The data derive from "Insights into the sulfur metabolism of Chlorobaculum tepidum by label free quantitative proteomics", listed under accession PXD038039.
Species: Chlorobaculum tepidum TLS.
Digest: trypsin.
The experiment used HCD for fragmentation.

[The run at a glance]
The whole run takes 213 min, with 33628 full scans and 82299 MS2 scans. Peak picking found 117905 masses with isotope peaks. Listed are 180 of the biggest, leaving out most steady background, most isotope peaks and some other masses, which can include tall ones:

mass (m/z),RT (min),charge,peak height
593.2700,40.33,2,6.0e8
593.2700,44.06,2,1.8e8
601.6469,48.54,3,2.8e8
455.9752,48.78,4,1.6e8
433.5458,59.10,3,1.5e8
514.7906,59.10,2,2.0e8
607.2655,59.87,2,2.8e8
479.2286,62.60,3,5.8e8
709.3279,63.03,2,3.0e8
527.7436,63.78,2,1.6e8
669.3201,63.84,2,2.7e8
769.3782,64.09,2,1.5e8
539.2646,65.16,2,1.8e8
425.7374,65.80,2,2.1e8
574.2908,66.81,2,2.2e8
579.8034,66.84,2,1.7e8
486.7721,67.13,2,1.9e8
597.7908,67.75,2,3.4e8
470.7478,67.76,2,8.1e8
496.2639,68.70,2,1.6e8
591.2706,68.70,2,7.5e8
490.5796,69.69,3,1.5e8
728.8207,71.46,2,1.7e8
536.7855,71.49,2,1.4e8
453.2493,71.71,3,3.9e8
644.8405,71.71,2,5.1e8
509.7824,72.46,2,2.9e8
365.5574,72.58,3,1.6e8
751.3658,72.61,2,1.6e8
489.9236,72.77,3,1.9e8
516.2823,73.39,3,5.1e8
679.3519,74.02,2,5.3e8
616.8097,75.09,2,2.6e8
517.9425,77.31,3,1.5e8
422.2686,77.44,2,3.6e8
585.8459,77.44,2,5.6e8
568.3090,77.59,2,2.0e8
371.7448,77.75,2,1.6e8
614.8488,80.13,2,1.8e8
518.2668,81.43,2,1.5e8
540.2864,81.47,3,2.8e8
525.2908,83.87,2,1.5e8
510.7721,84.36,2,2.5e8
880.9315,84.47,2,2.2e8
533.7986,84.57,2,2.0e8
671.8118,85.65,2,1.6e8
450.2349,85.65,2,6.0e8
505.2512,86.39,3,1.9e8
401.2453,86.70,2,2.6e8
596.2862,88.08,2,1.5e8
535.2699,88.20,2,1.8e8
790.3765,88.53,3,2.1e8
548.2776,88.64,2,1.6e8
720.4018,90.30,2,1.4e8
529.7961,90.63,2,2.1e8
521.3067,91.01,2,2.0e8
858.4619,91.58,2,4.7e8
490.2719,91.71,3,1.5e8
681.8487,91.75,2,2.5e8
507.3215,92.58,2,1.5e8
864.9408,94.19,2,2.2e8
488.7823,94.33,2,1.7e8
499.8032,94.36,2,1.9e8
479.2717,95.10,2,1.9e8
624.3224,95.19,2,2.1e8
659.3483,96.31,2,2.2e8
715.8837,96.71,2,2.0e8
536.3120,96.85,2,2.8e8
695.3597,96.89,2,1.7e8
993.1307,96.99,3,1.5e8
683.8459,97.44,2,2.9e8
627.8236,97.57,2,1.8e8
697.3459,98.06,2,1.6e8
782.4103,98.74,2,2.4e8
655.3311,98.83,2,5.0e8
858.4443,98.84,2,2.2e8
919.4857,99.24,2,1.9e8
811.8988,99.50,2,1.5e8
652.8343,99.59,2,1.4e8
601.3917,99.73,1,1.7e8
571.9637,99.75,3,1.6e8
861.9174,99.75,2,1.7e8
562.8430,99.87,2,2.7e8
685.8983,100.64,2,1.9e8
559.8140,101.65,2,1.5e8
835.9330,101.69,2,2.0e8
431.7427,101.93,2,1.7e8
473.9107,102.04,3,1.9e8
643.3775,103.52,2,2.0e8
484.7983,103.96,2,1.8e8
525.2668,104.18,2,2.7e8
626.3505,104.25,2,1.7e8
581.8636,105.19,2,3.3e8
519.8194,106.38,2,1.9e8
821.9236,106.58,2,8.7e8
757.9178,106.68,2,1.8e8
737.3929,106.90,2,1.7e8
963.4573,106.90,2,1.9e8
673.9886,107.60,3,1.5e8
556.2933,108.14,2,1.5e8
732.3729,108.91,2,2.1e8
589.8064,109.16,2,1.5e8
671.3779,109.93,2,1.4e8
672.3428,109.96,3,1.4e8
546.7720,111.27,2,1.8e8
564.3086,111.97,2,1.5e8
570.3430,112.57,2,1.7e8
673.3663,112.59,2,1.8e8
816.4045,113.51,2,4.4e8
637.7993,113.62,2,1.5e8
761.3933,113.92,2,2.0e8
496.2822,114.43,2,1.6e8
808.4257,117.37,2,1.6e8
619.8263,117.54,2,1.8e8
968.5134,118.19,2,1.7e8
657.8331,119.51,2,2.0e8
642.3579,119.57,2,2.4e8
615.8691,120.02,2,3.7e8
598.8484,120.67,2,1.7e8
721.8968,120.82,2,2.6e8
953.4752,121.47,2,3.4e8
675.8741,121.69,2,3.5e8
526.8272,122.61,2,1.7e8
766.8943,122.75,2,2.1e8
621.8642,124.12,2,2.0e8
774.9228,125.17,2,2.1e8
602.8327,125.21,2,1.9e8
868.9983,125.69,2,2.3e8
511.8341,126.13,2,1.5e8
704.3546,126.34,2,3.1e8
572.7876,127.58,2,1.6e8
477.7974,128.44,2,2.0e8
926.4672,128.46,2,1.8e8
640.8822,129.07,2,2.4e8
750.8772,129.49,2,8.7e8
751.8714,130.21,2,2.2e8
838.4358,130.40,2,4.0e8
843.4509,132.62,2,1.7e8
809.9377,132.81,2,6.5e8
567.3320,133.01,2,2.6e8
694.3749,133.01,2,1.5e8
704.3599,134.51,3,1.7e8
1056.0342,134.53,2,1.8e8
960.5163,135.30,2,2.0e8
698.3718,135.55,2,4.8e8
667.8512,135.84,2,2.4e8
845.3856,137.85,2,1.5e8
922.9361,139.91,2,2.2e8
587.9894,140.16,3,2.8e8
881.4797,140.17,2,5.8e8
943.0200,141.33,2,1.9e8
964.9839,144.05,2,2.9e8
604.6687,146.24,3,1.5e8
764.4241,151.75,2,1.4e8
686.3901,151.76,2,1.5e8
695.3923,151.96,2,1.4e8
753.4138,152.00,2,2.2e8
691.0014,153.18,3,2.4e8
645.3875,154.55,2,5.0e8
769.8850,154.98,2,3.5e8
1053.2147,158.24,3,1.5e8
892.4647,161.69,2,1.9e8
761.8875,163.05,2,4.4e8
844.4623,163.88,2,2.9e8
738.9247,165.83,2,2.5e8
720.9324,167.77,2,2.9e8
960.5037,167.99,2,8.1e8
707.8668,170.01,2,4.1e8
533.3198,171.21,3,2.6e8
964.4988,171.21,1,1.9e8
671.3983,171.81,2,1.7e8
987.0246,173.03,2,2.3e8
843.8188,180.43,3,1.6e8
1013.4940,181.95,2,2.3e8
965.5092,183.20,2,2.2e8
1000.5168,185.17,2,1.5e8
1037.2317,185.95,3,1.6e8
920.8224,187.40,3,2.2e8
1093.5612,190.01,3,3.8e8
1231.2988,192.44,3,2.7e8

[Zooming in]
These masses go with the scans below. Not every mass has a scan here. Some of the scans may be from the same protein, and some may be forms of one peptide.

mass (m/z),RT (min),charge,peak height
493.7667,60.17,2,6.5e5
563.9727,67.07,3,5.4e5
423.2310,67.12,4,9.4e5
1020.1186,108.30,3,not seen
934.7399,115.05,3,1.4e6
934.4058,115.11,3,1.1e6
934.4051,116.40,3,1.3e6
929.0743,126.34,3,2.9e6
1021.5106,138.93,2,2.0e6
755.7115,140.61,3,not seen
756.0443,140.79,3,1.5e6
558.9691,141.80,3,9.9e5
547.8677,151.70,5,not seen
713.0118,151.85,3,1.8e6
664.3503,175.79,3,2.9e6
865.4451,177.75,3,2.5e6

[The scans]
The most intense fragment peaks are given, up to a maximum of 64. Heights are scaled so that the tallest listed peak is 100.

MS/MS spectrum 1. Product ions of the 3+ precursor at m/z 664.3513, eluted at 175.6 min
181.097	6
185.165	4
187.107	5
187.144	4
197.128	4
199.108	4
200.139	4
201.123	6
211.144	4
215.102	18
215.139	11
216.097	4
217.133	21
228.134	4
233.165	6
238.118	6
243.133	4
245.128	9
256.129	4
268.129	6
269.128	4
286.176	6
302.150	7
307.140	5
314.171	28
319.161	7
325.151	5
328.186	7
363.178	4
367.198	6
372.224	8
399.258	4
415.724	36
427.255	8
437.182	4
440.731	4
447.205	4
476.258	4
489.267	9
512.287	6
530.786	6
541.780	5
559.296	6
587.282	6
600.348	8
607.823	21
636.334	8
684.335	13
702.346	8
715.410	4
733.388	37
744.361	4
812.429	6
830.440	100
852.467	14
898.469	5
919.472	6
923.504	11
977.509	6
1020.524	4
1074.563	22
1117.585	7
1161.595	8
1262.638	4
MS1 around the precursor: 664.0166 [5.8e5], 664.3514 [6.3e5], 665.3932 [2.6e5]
Assignment: VDVIFGPTSPFPPFGIGDK via the M+1 peak
Match confidence: confident, 99%
Other candidates: none
Protein: Glutamyl-tRNA(Gln) amidotransferase subunit A (gatA, Q8KFQ4)
Peak labels: 181.10 internal PT-H2O; 187.11 a2+; 199.11 internal PT; 215.10 b2+; 217.13 internal PF-CO; 228.13 internal GIG; 238.12 internal GPT-H2O; 245.13 internal PF; 256.13 internal GPT; 286.18 a3+; 302.15 internal FGP; 314.17 b3+; 319.16 y3+; 328.19 internal DVI; 367.20 y7++; 399.26 a4+; 415.72 y8++; 427.26 b4+; 489.27 y5+; 512.29 internal PPFGI; 587.28 internal PFGIGD; 636.33 y6+; 733.39 y7+; 812.43 y8-H2O+; 830.44 y8+; 898.47 b9-H2O+; 977.51 y9+; 1074.56 y10+; 1161.60 y11+; 1262.64 y12+

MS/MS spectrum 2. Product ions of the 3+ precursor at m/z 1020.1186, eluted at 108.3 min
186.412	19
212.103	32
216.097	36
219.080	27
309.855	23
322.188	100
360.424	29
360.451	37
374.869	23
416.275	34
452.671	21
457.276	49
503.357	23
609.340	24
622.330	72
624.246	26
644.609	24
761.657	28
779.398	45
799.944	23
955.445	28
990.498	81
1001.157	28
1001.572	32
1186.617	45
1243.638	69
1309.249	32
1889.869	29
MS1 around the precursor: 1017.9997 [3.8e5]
Assignment: TNMDEFAM[+15.9949]GSSNENSAIGPVPNPYDKTR
Match confidence: tentative, 40%
Other candidates: TNM[+15.9949]DEFAMGSSNENSAIGPVPNPYDKTR [doubtful, 20%]
Protein: Glutamyl-tRNA(Gln) amidotransferase subunit A (gatA, Q8KFQ4), if the peptide is right
Peak labels under the best match: 216.10 b2+; 779.40 y6+; 990.50 y8+; 1186.62 y10+; 1243.64 y11+

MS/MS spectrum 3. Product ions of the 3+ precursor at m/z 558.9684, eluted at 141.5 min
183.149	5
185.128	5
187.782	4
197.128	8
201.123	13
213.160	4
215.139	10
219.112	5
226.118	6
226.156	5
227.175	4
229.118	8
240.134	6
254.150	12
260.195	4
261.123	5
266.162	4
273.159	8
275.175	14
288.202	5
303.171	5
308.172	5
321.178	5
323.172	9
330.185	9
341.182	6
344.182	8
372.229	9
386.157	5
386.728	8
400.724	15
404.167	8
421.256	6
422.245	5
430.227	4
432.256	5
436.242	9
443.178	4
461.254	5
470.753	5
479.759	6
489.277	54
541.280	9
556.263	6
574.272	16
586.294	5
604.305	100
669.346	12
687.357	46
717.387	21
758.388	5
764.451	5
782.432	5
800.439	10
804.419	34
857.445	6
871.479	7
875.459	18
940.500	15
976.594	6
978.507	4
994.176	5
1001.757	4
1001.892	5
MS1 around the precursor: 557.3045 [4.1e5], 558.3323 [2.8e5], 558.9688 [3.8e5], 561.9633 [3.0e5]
Assignment: EHHGLLLASIDGGSLR
Match confidence: confident, 99%
Other candidates: none
Protein: Cytosol non-specific dipeptidase (pepD, Q8KDJ2)
Peak labels: 185.13 internal LA; 201.12 internal SI; 227.18 internal LL; 229.12 internal ID; 288.20 y2+; 308.17 internal HGL; 344.18 b6++; 386.16 b3-H2O+; 400.72 b7++; 404.17 b3+; 421.26 internal HGLL; 432.26 y4+; 436.24 b8++; 443.18 b4-H2O+; 470.75 b9-H2O++; 479.76 b9++; 489.28 y5+; 556.26 b5-H2O+; 574.27 b5+; 586.29 y6-H2O+; 604.31 y6+; 669.35 b6-H2O+; 687.36 b6+; 717.39 y7+; 782.43 b7-H2O+; 800.44 b7+; 804.42 y8+; 857.45 y9-H2O+; 871.48 b8+; 875.46 y9+; 940.50 b9-H2O+

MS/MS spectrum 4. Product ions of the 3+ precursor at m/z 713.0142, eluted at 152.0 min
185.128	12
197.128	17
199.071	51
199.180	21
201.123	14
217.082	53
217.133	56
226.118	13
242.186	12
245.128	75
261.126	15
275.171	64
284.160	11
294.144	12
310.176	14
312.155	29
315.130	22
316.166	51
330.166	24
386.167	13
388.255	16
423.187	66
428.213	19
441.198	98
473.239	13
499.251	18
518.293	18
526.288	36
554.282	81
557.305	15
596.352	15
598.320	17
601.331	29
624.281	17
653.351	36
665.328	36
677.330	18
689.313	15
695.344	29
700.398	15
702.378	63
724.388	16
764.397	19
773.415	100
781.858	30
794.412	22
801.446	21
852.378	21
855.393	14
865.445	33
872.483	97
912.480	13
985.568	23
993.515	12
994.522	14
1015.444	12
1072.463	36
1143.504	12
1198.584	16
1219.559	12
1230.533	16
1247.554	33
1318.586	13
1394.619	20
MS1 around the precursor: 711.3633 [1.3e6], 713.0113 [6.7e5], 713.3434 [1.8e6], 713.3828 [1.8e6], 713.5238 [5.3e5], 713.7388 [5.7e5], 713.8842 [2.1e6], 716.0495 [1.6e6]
Assignment: IM[+15.9949]LGTYVLSAGYYDTYYK
Match confidence: fairly confident, 90%
Other candidates: none
Protein: Glutamyl-tRNA(Gln) amidotransferase subunit A (gatA, Q8KFQ4)
Peak labels: 197.13 b2-CH4SO+; 261.13 b2+; 310.18 y2+; 473.24 y3+; 677.33 b6-H2O+; 689.31 y5+; 695.34 b6+; 794.41 b7+; 852.38 y6+; 994.52 b9+; 1015.44 y7+; 1072.46 y8+; 1143.50 y9+; 1230.53 y10+

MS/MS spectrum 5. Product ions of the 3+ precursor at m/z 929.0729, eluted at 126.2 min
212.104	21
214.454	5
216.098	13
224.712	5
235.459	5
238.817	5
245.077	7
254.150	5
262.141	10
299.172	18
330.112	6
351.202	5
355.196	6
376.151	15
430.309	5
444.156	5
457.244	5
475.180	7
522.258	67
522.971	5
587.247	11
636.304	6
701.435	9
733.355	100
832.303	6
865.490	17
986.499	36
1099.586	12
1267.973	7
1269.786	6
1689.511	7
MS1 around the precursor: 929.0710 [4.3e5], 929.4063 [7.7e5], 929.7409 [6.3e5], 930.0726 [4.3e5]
Assignment: TNMDEFAMGSSNENSAIGPVPNPYDK
Match confidence: fairly confident, 90%
Other candidates: none
Protein: Glutamyl-tRNA(Gln) amidotransferase subunit A (gatA, Q8KFQ4)
Peak labels: 212.10 internal PN; 216.10 b2+; 245.08 internal DE; 254.15 internal GPV; 262.14 y2+; 330.11 b3-NH3+; 351.20 internal GPVP; 376.15 internal PYD; 444.16 b4-H2O+; 522.26 y4+; 587.25 internal PNPYD; 636.30 y5+; 733.36 y6+; 986.50 y9+; 1099.59 y10+

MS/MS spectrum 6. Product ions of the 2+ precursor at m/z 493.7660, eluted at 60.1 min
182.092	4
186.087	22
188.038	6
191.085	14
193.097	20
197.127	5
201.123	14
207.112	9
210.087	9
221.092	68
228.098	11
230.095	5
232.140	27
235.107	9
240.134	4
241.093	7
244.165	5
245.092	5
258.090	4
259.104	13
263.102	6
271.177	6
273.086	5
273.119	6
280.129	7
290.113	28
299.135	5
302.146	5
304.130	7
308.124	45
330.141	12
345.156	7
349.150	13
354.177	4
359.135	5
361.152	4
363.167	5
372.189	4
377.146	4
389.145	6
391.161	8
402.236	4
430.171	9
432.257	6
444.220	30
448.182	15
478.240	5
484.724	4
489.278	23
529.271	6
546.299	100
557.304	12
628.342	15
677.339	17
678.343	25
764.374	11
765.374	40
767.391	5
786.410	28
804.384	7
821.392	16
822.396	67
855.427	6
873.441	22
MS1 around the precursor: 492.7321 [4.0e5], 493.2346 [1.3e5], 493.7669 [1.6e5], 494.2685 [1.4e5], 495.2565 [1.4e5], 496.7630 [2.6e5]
Assignment: LSGTALPDGR
Match confidence: confident, 99%
Other candidates: none
Protein: AslB/AtsB family protein (CT0417, Q8KFB0)
Peak labels: 201.12 b2+; 232.14 y2+; 240.13 b3-H2O+; 330.14 y3-NH3+; 444.22 y4+; 557.30 y5+; 628.34 y6+; 786.41 y8+; 855.43 y9-H2O+; 873.44 y9+

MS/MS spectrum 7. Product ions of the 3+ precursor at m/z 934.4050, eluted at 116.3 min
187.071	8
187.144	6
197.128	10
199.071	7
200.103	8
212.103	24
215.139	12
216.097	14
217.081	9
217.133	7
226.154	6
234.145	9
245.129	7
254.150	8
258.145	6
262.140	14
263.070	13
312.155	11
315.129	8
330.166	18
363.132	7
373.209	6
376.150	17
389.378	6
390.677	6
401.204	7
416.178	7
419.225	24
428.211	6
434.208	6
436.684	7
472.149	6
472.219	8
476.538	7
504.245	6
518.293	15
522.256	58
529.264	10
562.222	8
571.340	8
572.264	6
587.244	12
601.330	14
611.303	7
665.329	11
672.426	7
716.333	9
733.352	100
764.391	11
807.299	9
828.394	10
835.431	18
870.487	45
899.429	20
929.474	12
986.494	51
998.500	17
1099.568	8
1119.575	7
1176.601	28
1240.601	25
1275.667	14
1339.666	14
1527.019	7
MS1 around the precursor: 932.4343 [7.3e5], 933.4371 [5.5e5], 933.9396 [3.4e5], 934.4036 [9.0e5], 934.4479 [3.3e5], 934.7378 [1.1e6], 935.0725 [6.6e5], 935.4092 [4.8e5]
Compared with scan 5, the neutral mass is about 16.00 Da heavier. Shared peaks include scan 5's b2+, y2+, y4+, y6+, y9+ and y10+.
Assignment: TNM[+15.9949]DEFAMGSSNENSAIGPVPNPYDK
Match confidence: fairly confident, 90%
Other candidates: none
Protein: Glutamyl-tRNA(Gln) amidotransferase subunit A (gatA, Q8KFQ4)
Peak labels: 199.07 b2-NH3+; 216.10 b2+; 254.15 internal GPV; 262.14 y2+; 363.13 b3+; 376.15 internal PYD; 472.22 internal PNPY; 504.25 y4-H2O+; 522.26 y4+; 587.24 internal PNPYD; 733.35 y6+; 807.30 b7-H2O+; 929.47 y8+; 986.49 y9+; 1099.57 y10+
Probable second peptide in the scan: LTDAQVGNAVAYM[+15.9949]VGQSK, 2+, precursor 934.46. Ions: 215.14 b2+; 234.15 y2+; 330.17 b3+; 401.20 b4+; 419.23 y4+; 518.29 y5+; 529.26 b5+; 665.33 y6+; 828.39 y7+; 899.43 y8+; 998.50 y9+; 1240.60 y12+; 1339.67 y13+

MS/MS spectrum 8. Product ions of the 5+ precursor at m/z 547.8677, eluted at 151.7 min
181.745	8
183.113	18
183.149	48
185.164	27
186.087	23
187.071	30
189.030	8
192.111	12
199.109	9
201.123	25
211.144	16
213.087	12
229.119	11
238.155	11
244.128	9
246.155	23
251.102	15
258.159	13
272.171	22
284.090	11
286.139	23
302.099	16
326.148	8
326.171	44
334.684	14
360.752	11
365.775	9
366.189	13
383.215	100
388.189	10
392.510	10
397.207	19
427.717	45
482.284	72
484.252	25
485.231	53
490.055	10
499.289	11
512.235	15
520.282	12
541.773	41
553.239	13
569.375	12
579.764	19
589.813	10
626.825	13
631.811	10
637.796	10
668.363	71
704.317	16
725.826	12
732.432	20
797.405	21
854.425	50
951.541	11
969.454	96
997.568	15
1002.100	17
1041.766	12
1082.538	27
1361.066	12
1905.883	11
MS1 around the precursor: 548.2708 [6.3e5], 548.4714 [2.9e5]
Assignment: NAGTAHDFTKDPIDAVIDGEWVHAR
Match confidence: fairly confident, 90%
Other candidates: none
Protein: Cytosol non-specific dipeptidase (pepD, Q8KDJ2)
Peak labels: 183.15 internal PI-CO; 186.09 b2+; 187.07 internal DA; 192.11 y3++; 201.12 internal ID-CO; 211.14 internal PI; 213.09 internal DP; 229.12 internal ID; 244.13 internal KD; 246.16 y2+; 284.09 internal DGE-H2O; 286.14 internal DAV; 302.10 internal DGE; 326.15 b4-H2O+; 326.17 y5-NH3++; 334.68 y5++; 366.19 y3-NH3+; 383.22 y3+; 397.21 internal PIDA; 427.72 y7++; 482.28 y4+; 485.23 y8++; 541.77 y9++; 579.76 b11++; 626.83 y11++; 668.36 y5+; 797.41 y6+; 854.43 y7+; 969.45 y8+; 1082.54 y9+

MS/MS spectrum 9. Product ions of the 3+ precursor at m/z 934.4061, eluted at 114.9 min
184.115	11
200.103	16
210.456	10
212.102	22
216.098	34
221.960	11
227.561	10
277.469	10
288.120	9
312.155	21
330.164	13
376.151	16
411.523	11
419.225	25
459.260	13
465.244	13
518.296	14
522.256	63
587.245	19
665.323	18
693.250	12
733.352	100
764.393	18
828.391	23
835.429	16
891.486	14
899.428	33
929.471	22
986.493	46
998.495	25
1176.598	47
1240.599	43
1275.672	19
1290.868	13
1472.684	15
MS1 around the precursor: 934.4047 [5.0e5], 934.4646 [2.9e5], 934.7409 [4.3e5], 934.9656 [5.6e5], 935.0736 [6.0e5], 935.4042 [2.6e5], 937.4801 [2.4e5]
Assignment: TNMDEFAM[+15.9949]GSSNENSAIGPVPNPYDK
Match confidence: doubtful, 30%
Other candidates: TNM[+15.9949]DEFAMGSSNENSAIGPVPNPYDK [doubtful, 25%]
Protein: Glutamyl-tRNA(Gln) amidotransferase subunit A (gatA, Q8KFQ4), if the peptide is right
Peak labels under the best match: 216.10 b2+; 376.15 internal PYD; 465.24 y8++; 522.26 y4+; 587.25 internal PNPYD; 733.35 y6+; 929.47 y8+; 986.49 y9+
Probable second peptide in the scan: LTDAQVGNAVAYM[+15.9949]VGQSK, 2+, precursor 934.47. Ions: 330.16 b3+; 419.23 y4+; 518.30 y5+; 828.39 y7+; 899.43 y8+; 998.50 y9+; 1240.60 y12+

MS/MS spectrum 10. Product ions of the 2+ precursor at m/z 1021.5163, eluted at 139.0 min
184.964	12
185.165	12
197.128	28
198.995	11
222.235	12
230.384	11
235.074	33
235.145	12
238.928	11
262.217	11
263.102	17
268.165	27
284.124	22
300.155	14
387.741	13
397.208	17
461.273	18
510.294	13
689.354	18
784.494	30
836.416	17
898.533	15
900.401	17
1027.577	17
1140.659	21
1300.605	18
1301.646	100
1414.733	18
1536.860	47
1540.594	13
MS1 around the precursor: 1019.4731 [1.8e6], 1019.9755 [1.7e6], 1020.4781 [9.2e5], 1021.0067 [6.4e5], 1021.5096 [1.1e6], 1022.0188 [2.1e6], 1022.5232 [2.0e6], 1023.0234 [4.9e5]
Assignment: VEAADAALPVGMIDDTVAQR
Match confidence: fairly confident, 90%
Other candidates: none
Protein: Cytosol non-specific dipeptidase (pepD, Q8KDJ2)
Peak labels: 300.16 b3+; 689.35 y6+; 836.42 y16++; 1301.65 y12+; 1414.73 y13+
Probable second peptide in the scan: SM[+15.9949]SGQPGEIIENPIISNLK, 2+, precursor 1022.02. Ions: 235.07 b2+; 461.27 y4+; 784.49 y7+; 898.53 y8+; 1027.58 y9+; 1140.66 y10+; 1536.86 y14+

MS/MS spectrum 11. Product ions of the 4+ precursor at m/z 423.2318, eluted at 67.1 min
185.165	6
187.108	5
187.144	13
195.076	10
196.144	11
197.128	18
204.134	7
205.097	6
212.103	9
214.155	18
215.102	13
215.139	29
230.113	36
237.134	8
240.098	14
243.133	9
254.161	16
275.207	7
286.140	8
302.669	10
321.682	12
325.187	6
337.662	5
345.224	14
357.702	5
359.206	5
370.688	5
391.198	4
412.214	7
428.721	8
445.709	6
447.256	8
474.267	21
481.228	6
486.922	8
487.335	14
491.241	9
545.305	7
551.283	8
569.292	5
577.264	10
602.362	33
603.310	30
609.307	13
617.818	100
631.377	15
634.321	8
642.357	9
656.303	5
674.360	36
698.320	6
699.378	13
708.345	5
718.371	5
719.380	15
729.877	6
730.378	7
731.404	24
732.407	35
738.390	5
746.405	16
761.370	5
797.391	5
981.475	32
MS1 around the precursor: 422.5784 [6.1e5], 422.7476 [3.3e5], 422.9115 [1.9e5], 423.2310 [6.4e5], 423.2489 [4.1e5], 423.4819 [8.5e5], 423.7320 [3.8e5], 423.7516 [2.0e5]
Assignment: LTQIPRPSGHEEAVR
Match confidence: confident, 99%
Other candidates: none
Protein: Cytosol non-specific dipeptidase (pepD, Q8KDJ2)
Peak labels: 187.14 a2+; 197.13 b2-H2O+; 212.10 internal TQ-H2O; 215.14 b2+; 230.11 internal TQ; 254.16 internal PR; 325.19 b3-H2O+; 345.22 y3+; 370.69 y6++; 412.21 y11+++; 474.27 y4+; 491.24 y9++; 569.29 y10++; 603.31 y5+; 609.31 y11-NH3++; 617.82 y11++; 674.36 y12++; 729.88 y13-NH3++; 730.38 y13-NH3++ 13C; 738.39 y13++; 797.39 y7+; 981.48 y9+

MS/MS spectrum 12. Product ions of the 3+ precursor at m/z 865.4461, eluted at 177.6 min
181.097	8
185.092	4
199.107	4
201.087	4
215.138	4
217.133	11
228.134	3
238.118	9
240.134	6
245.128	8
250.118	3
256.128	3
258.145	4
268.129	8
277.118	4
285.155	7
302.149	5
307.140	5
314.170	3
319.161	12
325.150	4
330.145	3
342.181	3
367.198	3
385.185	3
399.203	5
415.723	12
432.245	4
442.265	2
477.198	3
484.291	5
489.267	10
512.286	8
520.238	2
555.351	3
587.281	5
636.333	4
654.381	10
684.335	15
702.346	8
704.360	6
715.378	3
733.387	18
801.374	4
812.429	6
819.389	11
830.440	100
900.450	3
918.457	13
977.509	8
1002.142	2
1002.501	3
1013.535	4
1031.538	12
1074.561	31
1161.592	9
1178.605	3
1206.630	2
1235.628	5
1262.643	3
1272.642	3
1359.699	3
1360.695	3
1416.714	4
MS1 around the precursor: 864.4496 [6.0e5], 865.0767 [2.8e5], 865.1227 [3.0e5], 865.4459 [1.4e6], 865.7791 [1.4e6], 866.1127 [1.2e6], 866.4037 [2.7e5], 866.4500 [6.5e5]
Assignment: EAFEKVDVIFGPTSPFPPFGIGDK
Match confidence: confident, 99%
Other candidates: none
Protein: Glutamyl-tRNA(Gln) amidotransferase subunit A (gatA, Q8KFQ4)
Peak labels: 181.10 internal PT-H2O; 185.09 internal SP; 199.11 internal PT; 201.09 b2+; 217.13 internal PF-CO; 228.13 internal GIG; 238.12 internal GPT-H2O; 240.13 internal EK-H2O; 245.13 internal PF; 256.13 internal GPT; 258.15 internal EK; 277.12 internal FE; 302.15 internal FGP; 314.17 internal VDV; 319.16 y3+; 330.15 b3-H2O+; 342.18 internal PFP; 367.20 y7++; 399.20 internal PPFG; 415.72 y8++; 432.25 y4+; 442.27 internal KVDV; 477.20 b4+; 489.27 y5+; 512.29 internal PPFGI; 587.28 b5-H2O+; 636.33 y6+; 704.36 b6+; 715.38 y7-H2O+; 733.39 y7+; 801.37 b7-H2O+; 812.43 y8-H2O+; 819.39 b7+; 830.44 y8+; 900.45 b8-H2O+; 918.46 b8+; 977.51 y9+; 1013.54 b9-H2O+; 1031.54 b9+; 1074.56 y10+; 1161.59 y11+; 1178.61 b10+; 1235.63 b11+; 1262.64 y12+; 1359.70 y13+; 1360.70 y13+ 13C; 1416.71 y14+

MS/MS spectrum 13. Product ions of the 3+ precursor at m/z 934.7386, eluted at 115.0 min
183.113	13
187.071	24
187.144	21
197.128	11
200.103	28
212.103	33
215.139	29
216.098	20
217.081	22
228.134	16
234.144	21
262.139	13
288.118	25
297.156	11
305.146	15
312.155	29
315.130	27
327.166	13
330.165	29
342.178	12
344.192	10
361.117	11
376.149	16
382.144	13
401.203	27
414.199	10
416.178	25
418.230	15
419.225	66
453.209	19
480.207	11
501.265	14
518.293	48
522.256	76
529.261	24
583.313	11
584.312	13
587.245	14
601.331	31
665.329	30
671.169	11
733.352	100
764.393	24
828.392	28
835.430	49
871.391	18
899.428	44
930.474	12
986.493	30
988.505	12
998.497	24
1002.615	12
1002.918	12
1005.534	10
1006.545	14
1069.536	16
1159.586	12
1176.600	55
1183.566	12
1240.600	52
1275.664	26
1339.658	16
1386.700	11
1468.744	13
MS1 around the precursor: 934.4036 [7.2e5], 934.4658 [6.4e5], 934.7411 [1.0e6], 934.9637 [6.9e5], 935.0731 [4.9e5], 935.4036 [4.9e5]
Assignment: TNMDEFAM[+15.9949]GSSNENSAIGPVPNPYDK via the M+1 peak
Match confidence: doubtful, 30%
Other candidates: TNM[+15.9949]DEFAMGSSNENSAIGPVPNPYDK via the M+1 peak [doubtful, 25%]
Protein: Glutamyl-tRNA(Gln) amidotransferase subunit A (gatA, Q8KFQ4), if the peptide is right
Peak labels under the best match: 216.10 b2+; 262.14 y2+; 522.26 y4+; 733.35 y6+; 986.49 y9+

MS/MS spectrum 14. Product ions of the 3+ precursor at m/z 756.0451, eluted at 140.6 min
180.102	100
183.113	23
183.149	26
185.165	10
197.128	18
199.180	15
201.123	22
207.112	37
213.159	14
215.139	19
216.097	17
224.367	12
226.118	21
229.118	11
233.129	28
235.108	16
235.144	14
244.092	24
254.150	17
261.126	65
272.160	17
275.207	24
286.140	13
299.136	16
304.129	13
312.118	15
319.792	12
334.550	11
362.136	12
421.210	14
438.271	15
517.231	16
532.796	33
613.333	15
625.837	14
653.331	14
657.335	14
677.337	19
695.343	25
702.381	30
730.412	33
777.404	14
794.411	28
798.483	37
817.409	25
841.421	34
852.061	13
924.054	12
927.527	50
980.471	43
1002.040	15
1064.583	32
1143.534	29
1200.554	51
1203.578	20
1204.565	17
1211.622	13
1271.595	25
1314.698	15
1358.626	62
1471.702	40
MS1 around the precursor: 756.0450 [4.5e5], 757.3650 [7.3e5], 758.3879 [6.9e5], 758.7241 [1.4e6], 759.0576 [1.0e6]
Assignment: IM[+15.9949]LGTYVLSAGYYDTYYKK via the M+1 peak
Match confidence: confident, 99%
Other candidates: none
Protein: Glutamyl-tRNA(Gln) amidotransferase subunit A (gatA, Q8KFQ4)
Peak labels: 197.13 b2-CH4SO+; 216.10 internal SAG; 233.13 a2+; 254.15 internal LGT-H2O; 261.13 b2+; 272.16 internal LGT; 275.21 y2+; 421.21 internal GTYV; 438.27 y3+; 677.34 b6-H2O+; 695.34 b6+; 702.38 y5+; 730.41 b7-CH4SO+; 794.41 b7+; 817.41 y6+; 980.47 y7+; 1143.53 y8+; 1200.55 y9+; 1271.60 y10+; 1358.63 y11+; 1471.70 y12+

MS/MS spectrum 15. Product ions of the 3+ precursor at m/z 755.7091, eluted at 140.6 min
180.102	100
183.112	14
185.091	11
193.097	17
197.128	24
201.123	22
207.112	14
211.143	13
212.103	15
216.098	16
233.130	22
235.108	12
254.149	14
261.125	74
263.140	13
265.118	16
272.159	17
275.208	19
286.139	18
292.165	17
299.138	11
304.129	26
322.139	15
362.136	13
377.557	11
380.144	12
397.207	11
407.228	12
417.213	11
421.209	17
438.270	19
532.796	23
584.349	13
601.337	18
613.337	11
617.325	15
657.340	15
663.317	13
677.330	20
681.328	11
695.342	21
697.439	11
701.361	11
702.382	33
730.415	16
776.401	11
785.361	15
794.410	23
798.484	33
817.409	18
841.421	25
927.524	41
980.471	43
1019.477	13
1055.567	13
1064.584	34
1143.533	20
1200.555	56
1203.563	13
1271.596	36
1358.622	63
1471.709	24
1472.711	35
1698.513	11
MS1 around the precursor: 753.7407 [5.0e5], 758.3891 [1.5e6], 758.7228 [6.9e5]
Relative to scan 4, this peptide measures about 128.08 Da heavier. The peaks in common include that scan's b2+, b6+ and b7+. Moved by the same mass: scan 4's y2+ to 438.27 (y3+ here), y3+ to 601.34 (y4+ here), y5+ to 817.41 (y6+ here), y6+ to 980.47 (y7+ here), y7+ to 1143.53 (y8+ here).
Assignment: IM[+15.9949]LGTYVLSAGYYDTYYKK
Match confidence: confident, 99%
Other candidates: none
Protein: Glutamyl-tRNA(Gln) amidotransferase subunit A (gatA, Q8KFQ4)
Peak labels: 197.13 b2-CH4SO+; 216.10 internal SAG; 233.13 a2+; 254.15 internal LGT-H2O; 261.13 b2+; 272.16 internal LGT; 275.21 y2+; 304.13 internal GTY-H2O; 322.14 internal GTY; 362.14 internal YDT-H2O; 380.14 internal YDT; 421.21 internal GTYV; 438.27 y3+; 601.34 y4+; 677.33 b6-H2O+; 695.34 b6+; 702.38 y5+; 730.42 b7-CH4SO+; 776.40 b7-H2O+; 794.41 b7+; 817.41 y6+; 980.47 y7+; 1143.53 y8+; 1200.56 y9+; 1271.60 y10+; 1358.62 y11+; 1471.71 y12+; 1472.71 y12+ 13C

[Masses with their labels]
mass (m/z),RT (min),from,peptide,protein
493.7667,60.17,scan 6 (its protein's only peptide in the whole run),LSGTALPDGR,AslB/AtsB family protein (Q8KFB0) (rests on one peptide)
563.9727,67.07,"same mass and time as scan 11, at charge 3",LTQIPRPSGHEEAVR,pepD
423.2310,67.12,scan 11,LTQIPRPSGHEEAVR,pepD
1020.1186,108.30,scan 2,TNMDEFAM[+15.9949]GSSNENSAIGPVPNPYDKTR (only a guess),"gatA, if the peptide is right"
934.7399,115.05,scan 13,TNMDEFAM[+15.9949]GSSNENSAIGPVPNPYDK via the M+1 peak (only a guess),"gatA, if the peptide is right"
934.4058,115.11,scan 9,TNMDEFAM[+15.9949]GSSNENSAIGPVPNPYDK (only a guess),"gatA, if the peptide is right"
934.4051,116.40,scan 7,TNM[+15.9949]DEFAMGSSNENSAIGPVPNPYDK,gatA
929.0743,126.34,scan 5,TNMDEFAMGSSNENSAIGPVPNPYDK,gatA
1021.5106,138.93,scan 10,VEAADAALPVGMIDDTVAQR,pepD
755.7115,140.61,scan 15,IM[+15.9949]LGTYVLSAGYYDTYYKK,gatA
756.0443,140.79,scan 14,IM[+15.9949]LGTYVLSAGYYDTYYKK via the M+1 peak,gatA
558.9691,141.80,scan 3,EHHGLLLASIDGGSLR,pepD
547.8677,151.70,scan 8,NAGTAHDFTKDPIDAVIDGEWVHAR,pepD
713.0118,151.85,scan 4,IM[+15.9949]LGTYVLSAGYYDTYYK,gatA
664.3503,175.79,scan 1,VDVIFGPTSPFPPFGIGDK via the M+1 peak,gatA
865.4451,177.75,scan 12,EAFEKVDVIFGPTSPFPPFGIGDK,gatA

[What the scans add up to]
- Scans 1, 4, 5, 7, 12, 14 and 15: 5 peptides of Glutamyl-tRNA(Gln) amidotransferase subunit A (gatA, Q8KFQ4). These scans cover residues 119-144, 357-375 and 389-412 of its 481 residues. Scans 2, 9 and 13 may belong here too.
- Scans 3, 8, 10 and 11: 4 peptides of Cytosol non-specific dipeptidase (pepD, Q8KDJ2). These scans cover residues 20-34, 85-109, 241-256 and 301-320 of its 486 residues.